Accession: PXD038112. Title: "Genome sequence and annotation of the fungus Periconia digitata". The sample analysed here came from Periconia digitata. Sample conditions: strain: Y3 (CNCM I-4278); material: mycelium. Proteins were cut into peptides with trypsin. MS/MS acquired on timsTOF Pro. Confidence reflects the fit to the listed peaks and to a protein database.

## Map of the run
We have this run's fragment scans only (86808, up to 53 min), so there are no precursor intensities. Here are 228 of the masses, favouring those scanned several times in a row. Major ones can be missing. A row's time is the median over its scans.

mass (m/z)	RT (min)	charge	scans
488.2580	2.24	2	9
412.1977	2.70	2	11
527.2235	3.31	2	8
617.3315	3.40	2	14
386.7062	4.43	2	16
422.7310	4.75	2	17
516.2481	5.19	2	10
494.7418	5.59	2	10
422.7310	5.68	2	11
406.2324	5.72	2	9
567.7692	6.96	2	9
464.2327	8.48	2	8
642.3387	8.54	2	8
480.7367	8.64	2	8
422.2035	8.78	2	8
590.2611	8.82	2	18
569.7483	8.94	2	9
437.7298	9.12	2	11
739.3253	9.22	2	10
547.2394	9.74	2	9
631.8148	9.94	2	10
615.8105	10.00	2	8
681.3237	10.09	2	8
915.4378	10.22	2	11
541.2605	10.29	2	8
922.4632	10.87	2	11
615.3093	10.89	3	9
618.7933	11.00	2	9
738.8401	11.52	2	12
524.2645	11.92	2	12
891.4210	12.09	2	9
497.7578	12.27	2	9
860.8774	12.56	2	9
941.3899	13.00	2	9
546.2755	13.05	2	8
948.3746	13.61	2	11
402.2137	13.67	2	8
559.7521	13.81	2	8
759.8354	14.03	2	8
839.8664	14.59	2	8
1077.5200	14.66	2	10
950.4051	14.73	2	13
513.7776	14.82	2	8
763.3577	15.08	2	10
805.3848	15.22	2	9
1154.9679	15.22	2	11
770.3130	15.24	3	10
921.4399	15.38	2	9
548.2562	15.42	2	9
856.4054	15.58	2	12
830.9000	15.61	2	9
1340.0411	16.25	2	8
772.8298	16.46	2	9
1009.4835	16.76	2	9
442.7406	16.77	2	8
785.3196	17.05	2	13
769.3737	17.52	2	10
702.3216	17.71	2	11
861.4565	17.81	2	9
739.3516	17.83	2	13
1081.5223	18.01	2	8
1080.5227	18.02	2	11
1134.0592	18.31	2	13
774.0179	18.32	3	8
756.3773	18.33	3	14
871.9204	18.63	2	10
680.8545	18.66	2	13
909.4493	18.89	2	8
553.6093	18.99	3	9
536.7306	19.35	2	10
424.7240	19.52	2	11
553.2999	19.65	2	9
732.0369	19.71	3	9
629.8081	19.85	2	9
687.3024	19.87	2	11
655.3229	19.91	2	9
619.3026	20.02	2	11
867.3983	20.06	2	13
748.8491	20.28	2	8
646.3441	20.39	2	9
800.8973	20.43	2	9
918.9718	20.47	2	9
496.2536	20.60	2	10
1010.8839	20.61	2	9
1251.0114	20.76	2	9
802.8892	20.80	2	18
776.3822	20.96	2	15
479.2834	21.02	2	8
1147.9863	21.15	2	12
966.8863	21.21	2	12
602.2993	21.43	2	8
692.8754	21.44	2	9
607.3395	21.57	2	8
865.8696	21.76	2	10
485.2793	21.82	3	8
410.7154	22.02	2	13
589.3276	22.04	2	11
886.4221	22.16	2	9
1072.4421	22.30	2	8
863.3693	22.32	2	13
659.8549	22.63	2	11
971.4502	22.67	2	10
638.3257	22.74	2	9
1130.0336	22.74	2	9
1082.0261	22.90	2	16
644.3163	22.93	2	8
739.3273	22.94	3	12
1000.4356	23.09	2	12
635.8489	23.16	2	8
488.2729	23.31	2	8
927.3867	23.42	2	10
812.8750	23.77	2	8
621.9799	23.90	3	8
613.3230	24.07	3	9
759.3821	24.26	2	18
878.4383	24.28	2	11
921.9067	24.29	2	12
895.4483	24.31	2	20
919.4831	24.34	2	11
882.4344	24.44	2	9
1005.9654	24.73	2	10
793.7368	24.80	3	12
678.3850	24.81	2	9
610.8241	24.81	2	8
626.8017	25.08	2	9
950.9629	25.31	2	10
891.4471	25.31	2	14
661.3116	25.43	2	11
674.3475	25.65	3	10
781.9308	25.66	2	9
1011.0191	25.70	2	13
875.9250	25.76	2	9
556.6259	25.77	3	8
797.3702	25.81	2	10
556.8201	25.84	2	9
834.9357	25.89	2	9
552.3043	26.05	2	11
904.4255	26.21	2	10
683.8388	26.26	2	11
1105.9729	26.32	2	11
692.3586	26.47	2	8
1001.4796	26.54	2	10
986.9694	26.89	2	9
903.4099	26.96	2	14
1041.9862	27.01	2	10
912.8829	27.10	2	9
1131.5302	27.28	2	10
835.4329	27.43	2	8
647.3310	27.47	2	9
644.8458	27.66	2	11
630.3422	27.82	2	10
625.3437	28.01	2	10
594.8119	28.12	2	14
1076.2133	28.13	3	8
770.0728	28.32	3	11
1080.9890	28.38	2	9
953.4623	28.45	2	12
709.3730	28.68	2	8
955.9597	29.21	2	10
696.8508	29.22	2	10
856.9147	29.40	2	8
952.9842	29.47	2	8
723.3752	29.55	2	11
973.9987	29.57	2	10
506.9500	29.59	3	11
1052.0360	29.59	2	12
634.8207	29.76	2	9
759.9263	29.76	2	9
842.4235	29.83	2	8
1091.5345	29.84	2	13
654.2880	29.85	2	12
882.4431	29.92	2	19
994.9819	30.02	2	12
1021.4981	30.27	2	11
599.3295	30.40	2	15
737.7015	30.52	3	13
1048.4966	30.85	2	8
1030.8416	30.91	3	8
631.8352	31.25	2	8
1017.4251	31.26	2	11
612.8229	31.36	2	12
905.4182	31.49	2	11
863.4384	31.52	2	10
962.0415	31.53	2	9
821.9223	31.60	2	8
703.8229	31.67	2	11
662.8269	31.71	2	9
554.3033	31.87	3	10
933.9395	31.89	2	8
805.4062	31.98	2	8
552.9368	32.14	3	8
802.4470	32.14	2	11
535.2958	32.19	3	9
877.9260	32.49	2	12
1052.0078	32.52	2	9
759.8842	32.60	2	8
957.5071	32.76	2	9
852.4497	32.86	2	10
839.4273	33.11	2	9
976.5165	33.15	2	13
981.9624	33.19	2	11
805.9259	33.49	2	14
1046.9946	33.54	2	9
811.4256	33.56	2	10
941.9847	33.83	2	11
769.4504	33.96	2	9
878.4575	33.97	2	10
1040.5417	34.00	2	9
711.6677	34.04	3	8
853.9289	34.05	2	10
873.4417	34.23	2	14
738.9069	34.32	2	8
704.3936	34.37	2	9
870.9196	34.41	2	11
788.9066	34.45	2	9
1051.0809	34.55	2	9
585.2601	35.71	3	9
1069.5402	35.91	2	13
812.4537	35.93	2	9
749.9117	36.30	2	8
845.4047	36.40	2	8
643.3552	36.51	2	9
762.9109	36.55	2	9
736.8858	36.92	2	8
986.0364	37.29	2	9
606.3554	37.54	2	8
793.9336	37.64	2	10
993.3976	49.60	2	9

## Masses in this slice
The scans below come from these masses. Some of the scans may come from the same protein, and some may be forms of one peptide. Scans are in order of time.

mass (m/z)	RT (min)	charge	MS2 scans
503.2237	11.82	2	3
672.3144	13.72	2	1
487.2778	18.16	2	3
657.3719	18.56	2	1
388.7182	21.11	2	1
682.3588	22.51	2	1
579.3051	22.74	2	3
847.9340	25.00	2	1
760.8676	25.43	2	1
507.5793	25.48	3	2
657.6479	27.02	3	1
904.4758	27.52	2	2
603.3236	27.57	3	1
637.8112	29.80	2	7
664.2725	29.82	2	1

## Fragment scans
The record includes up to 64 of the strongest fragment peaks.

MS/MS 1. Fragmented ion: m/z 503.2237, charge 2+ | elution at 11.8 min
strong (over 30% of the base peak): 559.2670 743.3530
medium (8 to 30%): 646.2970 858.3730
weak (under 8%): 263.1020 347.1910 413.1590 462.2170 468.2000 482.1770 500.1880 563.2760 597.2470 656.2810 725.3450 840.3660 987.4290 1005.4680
Top hit: FDPSPDAEK
Posterior probability: 99%
Source protein: GrpE protein homolog (PDIGIT_LOCUS12361, A0A9W4UN33)
Identified fragments: y3 (347.19), y4 (462.22), y5 (559.27), y6 (646.30), y7 (743.35), y8 (858.37), b2 (263.10), y7-H2O (725.35), y8-H2O (840.37), int(PSPDAE) (597.25)

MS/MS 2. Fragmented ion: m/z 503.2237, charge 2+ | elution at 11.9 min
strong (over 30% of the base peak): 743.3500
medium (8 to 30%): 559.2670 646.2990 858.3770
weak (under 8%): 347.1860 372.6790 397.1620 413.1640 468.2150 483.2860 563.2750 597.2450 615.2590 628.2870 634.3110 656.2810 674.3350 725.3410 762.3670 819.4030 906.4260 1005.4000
Same precursor as scan 1 and at about the same time. Shared peaks include scan 1's y3, y5, y6, y7 and y8.
Top hit: FDPSPDAEK
Posterior probability: 99%
Source protein: GrpE protein homolog (PDIGIT_LOCUS12361, A0A9W4UN33)
Identified fragments: y3 (347.19), y5 (559.27), y6 (646.30), y7 (743.35), y8 (858.38), y6-H2O (628.29), y7-H2O (725.34), int(PDAE) (413.16), int(PSPDAE) (597.25)

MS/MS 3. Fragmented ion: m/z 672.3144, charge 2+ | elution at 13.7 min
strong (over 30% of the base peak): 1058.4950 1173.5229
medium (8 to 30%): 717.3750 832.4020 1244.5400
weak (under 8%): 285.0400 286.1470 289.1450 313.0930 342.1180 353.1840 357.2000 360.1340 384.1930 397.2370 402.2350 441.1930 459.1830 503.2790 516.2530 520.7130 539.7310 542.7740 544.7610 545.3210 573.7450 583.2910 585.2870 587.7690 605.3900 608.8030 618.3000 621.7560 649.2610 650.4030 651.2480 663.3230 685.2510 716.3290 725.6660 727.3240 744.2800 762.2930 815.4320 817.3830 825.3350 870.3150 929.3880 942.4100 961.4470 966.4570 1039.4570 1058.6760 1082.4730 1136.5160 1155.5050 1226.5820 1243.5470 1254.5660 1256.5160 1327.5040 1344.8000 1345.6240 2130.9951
Top hit: VADPEDVDTPASK
Posterior probability: 99%
Source protein: Uncharacterized protein (PDIGIT_LOCUS12516, A0A9W4UQ12)
Identified fragments: y4 (402.24), y5 (503.28), y6 (618.30), y7 (717.38), y8 (832.40), y9 (961.45), y10 (1058.50), y11 (1173.52), y12 (1244.54), b9 (942.41), b10 (1039.46), y11-H2O (1155.51), parent-H2O^2+ (663.32), int(PEDV) (441.19)

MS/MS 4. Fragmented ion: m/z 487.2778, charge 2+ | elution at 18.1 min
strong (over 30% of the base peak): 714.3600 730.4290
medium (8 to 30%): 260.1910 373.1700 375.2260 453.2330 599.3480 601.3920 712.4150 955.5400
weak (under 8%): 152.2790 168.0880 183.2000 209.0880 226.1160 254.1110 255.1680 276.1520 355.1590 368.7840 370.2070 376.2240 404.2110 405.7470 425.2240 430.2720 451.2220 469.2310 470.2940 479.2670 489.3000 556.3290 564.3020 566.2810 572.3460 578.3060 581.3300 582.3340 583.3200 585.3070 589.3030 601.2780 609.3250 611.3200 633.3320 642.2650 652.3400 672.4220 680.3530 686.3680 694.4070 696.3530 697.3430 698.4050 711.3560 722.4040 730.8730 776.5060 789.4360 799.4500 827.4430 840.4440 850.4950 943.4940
Top hit: DKEIIDLK
Posterior probability: 95%
Source protein: GrpE protein homolog (PDIGIT_LOCUS12361, A0A9W4UN33)
Identified fragments: y3 (375.23), y5 (601.39), y6 (730.43), b3 (373.17), b5 (599.35), b6 (714.36), b7 (827.44), y4-H2O (470.29), y6-H2O (712.42), b2-H2O (226.12), b3-H2O (355.16), b4-NH3 (469.23), b5-H2O (581.33), b6-H2O (696.35), b6-NH3 (697.34), a6 (686.37), a7 (799.45)

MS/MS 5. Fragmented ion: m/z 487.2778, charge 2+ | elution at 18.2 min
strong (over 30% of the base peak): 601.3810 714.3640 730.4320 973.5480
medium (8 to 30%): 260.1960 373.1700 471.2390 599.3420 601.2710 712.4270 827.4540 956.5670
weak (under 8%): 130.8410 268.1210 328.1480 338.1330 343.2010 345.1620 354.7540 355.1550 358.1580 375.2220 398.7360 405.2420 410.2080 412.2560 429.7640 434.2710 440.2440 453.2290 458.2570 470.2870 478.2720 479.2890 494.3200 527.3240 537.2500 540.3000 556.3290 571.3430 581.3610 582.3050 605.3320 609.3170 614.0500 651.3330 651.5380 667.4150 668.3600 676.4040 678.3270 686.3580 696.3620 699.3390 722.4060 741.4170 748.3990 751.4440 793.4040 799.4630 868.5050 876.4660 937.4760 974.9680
The same precursor as scan 4 and at about the same time. Recurring here: scan 4's b3, b5, b6, b7, y3 and y6.
Top hit: DKEIIDLK
Posterior probability: 98%
Source protein: GrpE protein homolog (PDIGIT_LOCUS12361, A0A9W4UN33)
Identified fragments: y2 (260.20), y3 (375.22), y6 (730.43), y7^2+ (429.76), b3 (373.17), b5 (599.34), b6 (714.36), b7 (827.45), y6-H2O (712.43), b5-NH3 (582.31), a5 (571.34), parent-H2O^2+ (478.27), parent (973.55)

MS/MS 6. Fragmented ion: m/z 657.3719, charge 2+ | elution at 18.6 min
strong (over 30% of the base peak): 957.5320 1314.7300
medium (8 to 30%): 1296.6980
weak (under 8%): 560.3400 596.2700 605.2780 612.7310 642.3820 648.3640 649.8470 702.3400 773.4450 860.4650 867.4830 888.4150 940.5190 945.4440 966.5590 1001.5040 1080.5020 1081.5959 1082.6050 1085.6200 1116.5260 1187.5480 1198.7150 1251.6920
Top hit: DLKPSNVLVNSK
Posterior probability: 99%
Source protein: Protein kinase domain-containing protein (PDIGIT_LOCUS15673, A0A9W4UU97)
Identified fragments: y5 (560.34), y7 (773.45), y9 (957.53), y10 (1085.62), y11 (1198.72), b8 (867.48), b9 (966.56), y6-NH3 (642.38), y9-NH3 (940.52), parent-H2O^2+ (648.36)

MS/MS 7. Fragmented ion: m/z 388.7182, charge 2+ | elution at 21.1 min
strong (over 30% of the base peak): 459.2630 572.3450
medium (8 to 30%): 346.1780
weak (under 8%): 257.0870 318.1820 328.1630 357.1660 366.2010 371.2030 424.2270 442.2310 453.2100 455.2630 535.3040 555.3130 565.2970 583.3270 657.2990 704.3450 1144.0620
Top hit: GFLLNGR
Posterior probability: 85%
Source protein: GrpE protein homolog (PDIGIT_LOCUS12361, A0A9W4UN33)
Identified fragments: y3 (346.18), y4 (459.26), y5 (572.35), b3 (318.18)

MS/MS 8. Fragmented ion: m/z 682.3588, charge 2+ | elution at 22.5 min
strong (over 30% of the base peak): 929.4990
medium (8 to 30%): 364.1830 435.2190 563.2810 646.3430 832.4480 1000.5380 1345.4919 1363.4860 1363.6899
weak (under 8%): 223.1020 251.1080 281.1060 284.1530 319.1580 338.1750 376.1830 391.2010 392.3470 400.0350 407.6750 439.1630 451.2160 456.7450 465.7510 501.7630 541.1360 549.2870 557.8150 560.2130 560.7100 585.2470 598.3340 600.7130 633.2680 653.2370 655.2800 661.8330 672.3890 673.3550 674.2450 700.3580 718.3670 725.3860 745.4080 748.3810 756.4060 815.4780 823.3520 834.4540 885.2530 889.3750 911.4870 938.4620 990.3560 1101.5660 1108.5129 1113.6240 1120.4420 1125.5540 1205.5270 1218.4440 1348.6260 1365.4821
Top hit: SYLAPSVPSSTVR
Posterior probability: 99%
Source protein: Protein kinase domain-containing protein (PDIGIT_LOCUS15673, A0A9W4UU97)
Identified fragments: y5 (549.29), y6 (646.34), y7 (745.41), y8 (832.45), y9 (929.50), y10 (1000.54), y11 (1113.62), b3 (364.18), b4 (435.22), b7 (718.37), y9-H2O (911.49), y9-NH3^2+ (456.75), b7-H2O (700.36), a2 (223.10), parent-H2O^2+ (673.36)

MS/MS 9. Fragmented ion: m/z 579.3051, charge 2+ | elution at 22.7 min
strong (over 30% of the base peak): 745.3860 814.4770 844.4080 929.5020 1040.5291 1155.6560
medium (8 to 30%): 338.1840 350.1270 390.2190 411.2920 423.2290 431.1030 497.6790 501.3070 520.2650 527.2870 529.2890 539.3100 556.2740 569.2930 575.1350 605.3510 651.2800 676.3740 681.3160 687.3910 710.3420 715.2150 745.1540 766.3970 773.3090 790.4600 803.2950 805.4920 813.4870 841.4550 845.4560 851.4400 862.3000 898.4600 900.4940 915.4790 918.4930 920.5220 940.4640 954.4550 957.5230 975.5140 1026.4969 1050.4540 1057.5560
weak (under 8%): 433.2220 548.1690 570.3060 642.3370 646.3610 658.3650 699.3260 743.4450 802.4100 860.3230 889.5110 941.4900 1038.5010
Top hit: no peptide assigned

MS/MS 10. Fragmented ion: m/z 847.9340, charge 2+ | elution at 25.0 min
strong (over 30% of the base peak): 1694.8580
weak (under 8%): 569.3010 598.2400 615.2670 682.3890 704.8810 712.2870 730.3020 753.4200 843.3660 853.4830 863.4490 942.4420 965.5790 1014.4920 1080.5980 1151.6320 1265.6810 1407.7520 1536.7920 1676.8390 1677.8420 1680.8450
Top hit: TGEAANADLVALHDGLK
Posterior probability: 99%
Source protein: GrpE protein homolog (PDIGIT_LOCUS12361, A0A9W4UN33)
Identified fragments: y5 (569.30), y6 (682.39), y7 (753.42), y9 (965.58), y10 (1080.60), y11 (1151.63), y12 (1265.68), y14 (1407.75), y15 (1536.79), b7 (615.27), b8 (730.30), b9 (843.37), b10 (942.44), b7-NH3 (598.24), b8-H2O (712.29), parent (1694.86)

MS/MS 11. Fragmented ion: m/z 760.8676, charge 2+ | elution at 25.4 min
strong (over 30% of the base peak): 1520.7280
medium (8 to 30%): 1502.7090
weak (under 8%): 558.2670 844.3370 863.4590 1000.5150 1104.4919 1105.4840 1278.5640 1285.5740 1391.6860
Top hit: ELYDHDAFLQAAK
Posterior probability: 90%
Source protein: Protein kinase domain-containing protein (PDIGIT_LOCUS15673, A0A9W4UU97)
Identified fragments: y8 (863.46), y9 (1000.52), y10^2+ (558.27), y12 (1391.69), b7 (844.34), b9 (1104.49), b11-H2O (1285.57), parent (1520.73)

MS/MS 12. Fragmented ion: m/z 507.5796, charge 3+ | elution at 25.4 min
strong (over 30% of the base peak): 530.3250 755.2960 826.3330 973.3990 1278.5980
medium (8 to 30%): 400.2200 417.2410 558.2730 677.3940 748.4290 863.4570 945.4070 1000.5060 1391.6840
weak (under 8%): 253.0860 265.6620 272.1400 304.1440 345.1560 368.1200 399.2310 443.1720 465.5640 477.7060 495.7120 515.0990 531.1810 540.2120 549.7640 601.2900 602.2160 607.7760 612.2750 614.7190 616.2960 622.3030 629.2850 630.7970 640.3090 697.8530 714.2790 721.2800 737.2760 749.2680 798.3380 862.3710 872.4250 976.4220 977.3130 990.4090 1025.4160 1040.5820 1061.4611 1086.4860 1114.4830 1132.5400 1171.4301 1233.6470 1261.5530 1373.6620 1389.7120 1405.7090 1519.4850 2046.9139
The same neutral mass as scan 11, at another charge and at about the same time. Recurring here: that scan's y8, y9, y10^2+ and y12.
Top hit: ELYDHDAFLQAAK
Posterior probability: 99%
Source protein: Protein kinase domain-containing protein (PDIGIT_LOCUS15673, A0A9W4UU97)
Identified fragments: y4 (417.24), y5 (530.33), y5^2+ (265.66), y6 (677.39), y7 (748.43), y8 (863.46), y9 (1000.51), y10^2+ (558.27), y11 (1278.60), y12 (1391.68), y4-H2O (399.23), y4-NH3 (400.22), y10-NH3^2+ (549.76), y11-H2O^2+ (630.80), y12-H2O (1373.66), b6-H2O (755.30), b7-H2O (826.33), b8-H2O (973.40), b9-H2O (1086.49), b10-H2O^2+ (607.78), int(DHD) (368.12), int(YDHD) (531.18)

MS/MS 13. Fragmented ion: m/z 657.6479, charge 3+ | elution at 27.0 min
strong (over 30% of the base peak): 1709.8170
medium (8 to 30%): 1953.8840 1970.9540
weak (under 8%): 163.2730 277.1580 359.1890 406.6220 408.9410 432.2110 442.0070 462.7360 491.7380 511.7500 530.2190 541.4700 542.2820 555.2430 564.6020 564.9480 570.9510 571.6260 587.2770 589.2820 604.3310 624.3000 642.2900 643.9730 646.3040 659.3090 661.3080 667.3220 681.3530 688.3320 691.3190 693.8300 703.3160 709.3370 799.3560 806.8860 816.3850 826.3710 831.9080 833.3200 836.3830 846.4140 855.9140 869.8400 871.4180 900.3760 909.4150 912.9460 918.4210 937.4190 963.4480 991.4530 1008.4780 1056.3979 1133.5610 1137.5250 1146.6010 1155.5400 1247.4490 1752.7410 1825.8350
Top hit: FNPNVHEAVFQTPMPDK
Posterior probability: 99%
Source protein: GrpE protein homolog (PDIGIT_LOCUS12361, A0A9W4UN33)
Identified fragments: y3 (359.19), y5 (587.28), y6 (688.33), y7 (816.39), y8 (963.45), y10 (1133.56), b6 (709.34), b8 (909.42), b9 (1008.48), b10 (1155.54), b14^2+ (806.89), b15 (1709.82), y7-NH3 (799.36), b5-NH3 (555.24), b6-H2O (691.32), b9-NH3 (991.45), b10-H2O (1137.53), b15-H2O^2+ (846.41)

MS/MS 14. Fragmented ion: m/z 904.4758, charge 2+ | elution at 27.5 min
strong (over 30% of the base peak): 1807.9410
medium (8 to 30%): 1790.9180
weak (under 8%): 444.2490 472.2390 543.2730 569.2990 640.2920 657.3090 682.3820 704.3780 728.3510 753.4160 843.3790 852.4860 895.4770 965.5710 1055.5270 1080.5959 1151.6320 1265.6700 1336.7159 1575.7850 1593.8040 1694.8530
Against scan 10, this peptide measures about 113.08 Da heavier. Recurring here: scan 10's y5, y6, y7, y9, y10, y11 and y12. Moved by the same mass: that scan's b7 to 728.35 (b8 here), b8 to 843.38 (b9 here), b10 to 1055.53 (b11 here).
Top hit: LTGEAANADLVALHDGLK
Posterior probability: 99%
Source protein: GrpE protein homolog (PDIGIT_LOCUS12361, A0A9W4UN33)
Identified fragments: y5 (569.30), y6 (682.38), y7 (753.42), y8 (852.49), y9 (965.57), y10 (1080.60), y11 (1151.63), y12 (1265.67), y13 (1336.72), y14^2+ (704.38), y16 (1593.80), y17 (1694.85), b5 (472.24), b6 (543.27), b7 (657.31), b8 (728.35), b9 (843.38), b11 (1055.53), y16-H2O (1575.79), b7-NH3 (640.29), parent-H2O^2+ (895.48), parent (1807.94)

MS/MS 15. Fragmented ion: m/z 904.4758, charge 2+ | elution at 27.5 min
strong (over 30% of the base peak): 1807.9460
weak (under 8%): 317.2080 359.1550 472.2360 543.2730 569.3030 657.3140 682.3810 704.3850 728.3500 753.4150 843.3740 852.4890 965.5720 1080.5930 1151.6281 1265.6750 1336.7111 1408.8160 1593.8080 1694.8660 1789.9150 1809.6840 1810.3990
The same precursor as scan 14 and at about the same time. The peaks in common include scan 14's y9, y10, y11, y12, y13, y14^2+, y16 and y17.
Top hit: LTGEAANADLVALHDGLK
Posterior probability: 99%
Source protein: GrpE protein homolog (PDIGIT_LOCUS12361, A0A9W4UN33)
Identified fragments: y5 (569.30), y6 (682.38), y7 (753.42), y8 (852.49), y9 (965.57), y10 (1080.59), y11 (1151.63), y12 (1265.68), y13 (1336.71), y14^2+ (704.39), y16 (1593.81), y17 (1694.87), b5 (472.24), b6 (543.27), b7 (657.31), b8 (728.35), b9 (843.37), parent (1807.95), int(TGEA) (359.16)

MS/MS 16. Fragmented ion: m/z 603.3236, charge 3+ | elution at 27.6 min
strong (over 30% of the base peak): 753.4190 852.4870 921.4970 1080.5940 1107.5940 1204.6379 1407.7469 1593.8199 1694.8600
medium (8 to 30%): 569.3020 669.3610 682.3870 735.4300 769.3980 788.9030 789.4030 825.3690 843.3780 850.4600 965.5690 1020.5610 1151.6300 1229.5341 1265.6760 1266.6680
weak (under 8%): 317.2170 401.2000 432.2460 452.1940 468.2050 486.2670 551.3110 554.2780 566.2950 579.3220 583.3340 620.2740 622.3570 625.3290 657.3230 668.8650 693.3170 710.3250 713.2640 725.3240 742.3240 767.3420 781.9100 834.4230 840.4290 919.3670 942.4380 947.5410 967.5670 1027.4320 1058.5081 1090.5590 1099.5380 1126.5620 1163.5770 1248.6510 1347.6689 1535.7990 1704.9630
The same neutral mass as scan 14, in a different charge state and at about the same time. Recurring here: that scan's y7, y8, y9, y10, y11, y12, y16 and y17.
Top hit: LTGEAANADLVALHDGLK
Posterior probability: 99%
Source protein: GrpE protein homolog (PDIGIT_LOCUS12361, A0A9W4UN33)
Identified fragments: y3 (317.22), y4 (432.25), y5 (569.30), y6 (682.39), y7 (753.42), y8 (852.49), y9 (965.57), y10 (1080.59), y11 (1151.63), y12 (1265.68), y13^2+ (668.87), y14 (1407.75), y16 (1593.82), y17 (1694.86), b4 (401.20), b7 (657.32), b9 (843.38), b12 (1126.56), y12-NH3 (1248.65), y16-NH3^2+ (788.90), b9-H2O (825.37)

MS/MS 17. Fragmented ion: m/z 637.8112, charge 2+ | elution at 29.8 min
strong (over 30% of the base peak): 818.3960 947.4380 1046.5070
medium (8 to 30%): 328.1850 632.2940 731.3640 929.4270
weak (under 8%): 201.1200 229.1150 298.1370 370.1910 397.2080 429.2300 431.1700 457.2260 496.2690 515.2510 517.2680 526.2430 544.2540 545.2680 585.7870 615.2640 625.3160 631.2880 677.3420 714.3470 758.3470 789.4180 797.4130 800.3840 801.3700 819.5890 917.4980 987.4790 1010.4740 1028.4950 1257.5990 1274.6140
Top hit: DLVESVDNLDR
Posterior probability: 99%
Source protein: GrpE protein homolog (PDIGIT_LOCUS12361, A0A9W4UN33)
Identified fragments: y4 (517.27), y5 (632.29), y6 (731.36), y7 (818.40), y8 (947.44), y9 (1046.51), b2 (229.12), b3 (328.19), b4 (457.23), b5 (544.25), b7 (758.35), y5-NH3 (615.26), y7-H2O (800.38), y7-NH3 (801.37), y8-H2O (929.43), y9-H2O (1028.50), b5-H2O (526.24), b6-H2O (625.32), a2 (201.12), a4 (429.23), parent (1274.61)

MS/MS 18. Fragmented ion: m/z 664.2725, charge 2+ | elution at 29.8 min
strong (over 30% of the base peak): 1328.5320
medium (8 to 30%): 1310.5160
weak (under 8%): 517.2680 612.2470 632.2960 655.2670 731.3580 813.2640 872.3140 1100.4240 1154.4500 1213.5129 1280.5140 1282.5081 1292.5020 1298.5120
Top hit: DLVESVDNLDR, carrying an iron(III) ion in place of three protons (+52.911 Da) at an undetermined site
Posterior probability: 40%
Source protein: GrpE protein homolog (PDIGIT_LOCUS12361, A0A9W4UN33), if the peptide is right
Identified fragments: y4 (517.27), y5 (632.30), y6 (731.36), parent-H2O^2+ (655.27)

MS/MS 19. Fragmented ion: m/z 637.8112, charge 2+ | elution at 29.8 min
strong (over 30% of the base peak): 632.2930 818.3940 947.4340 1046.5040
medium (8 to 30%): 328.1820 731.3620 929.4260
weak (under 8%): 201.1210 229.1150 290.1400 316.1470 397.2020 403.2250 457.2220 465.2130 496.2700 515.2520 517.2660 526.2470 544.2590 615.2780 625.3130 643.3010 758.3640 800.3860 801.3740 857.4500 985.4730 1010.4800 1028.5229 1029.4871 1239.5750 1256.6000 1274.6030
The same precursor as scan 17 and at about the same time. Recurring here: scan 17's b4, b5, y4, y5, y6, y7, y8 and y9.
Top hit: DLVESVDNLDR
Posterior probability: 99%
Source protein: GrpE protein homolog (PDIGIT_LOCUS12361, A0A9W4UN33)
Identified fragments: y2 (290.14), y3 (403.23), y4 (517.27), y5 (632.29), y6 (731.36), y7 (818.39), y8 (947.43), y9 (1046.50), b2 (229.12), b3 (328.18), b4 (457.22), b5 (544.26), b9 (985.47), y5-NH3 (615.28), y7-H2O (800.39), y7-NH3 (801.37), y8-H2O (929.43), y8-H2O^2+ (465.21), y9-NH3 (1029.49), b5-H2O (526.25), b6-H2O (625.31), a2 (201.12), parent (1274.60), int(VES) (316.15)

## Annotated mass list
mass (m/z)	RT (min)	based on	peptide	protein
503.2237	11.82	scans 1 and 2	FDPSPDAEK	GrpE protein homolog (A0A9W4UN33)
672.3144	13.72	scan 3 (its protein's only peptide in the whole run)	VADPEDVDTPASK	Uncharacterized protein (A0A9W4UQ12) (rests on one peptide)
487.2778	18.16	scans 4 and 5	DKEIIDLK	GrpE protein homolog (A0A9W4UN33)
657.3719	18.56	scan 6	DLKPSNVLVNSK	Protein kinase domain-containing protein (A0A9W4UU97)
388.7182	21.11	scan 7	GFLLNGR	GrpE protein homolog (A0A9W4UN33)
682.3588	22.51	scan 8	SYLAPSVPSSTVR	Protein kinase domain-containing protein (A0A9W4UU97)
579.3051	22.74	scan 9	unknown	-
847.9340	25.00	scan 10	TGEAANADLVALHDGLK	GrpE protein homolog (A0A9W4UN33)
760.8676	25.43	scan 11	ELYDHDAFLQAAK	Protein kinase domain-containing protein (A0A9W4UU97)
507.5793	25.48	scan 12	ELYDHDAFLQAAK	Protein kinase domain-containing protein (A0A9W4UU97)
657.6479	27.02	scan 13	FNPNVHEAVFQTPMPDK	GrpE protein homolog (A0A9W4UN33)
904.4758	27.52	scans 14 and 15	LTGEAANADLVALHDGLK	GrpE protein homolog (A0A9W4UN33)
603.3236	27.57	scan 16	LTGEAANADLVALHDGLK	GrpE protein homolog (A0A9W4UN33)
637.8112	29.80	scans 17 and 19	DLVESVDNLDR	GrpE protein homolog (A0A9W4UN33)
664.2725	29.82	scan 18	DLVESVDNLDR plus an iron(III) ion in place of three protons (+52.911 Da), site not determined (only a guess)	GrpE protein homolog (A0A9W4UN33), if the peptide is right

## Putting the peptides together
- Scans 1, 2, 4, 5, 7, 10, 13, 14, 15, 16, 17 and 19: 7 peptides of GrpE protein homolog (PDIGIT_LOCUS12361, A0A9W4UN33). These scans cover residues 78-85, 120-130, 140-157, 175-200 and 212-218 of its 231 residues. Scan 18 may belong here too.
- Scans 6, 8, 11 and 12: 3 peptides of Protein kinase domain-containing protein (PDIGIT_LOCUS15673, A0A9W4UU97). These scans cover residues 189-200, 323-335 and 356-368 of its 455 residues.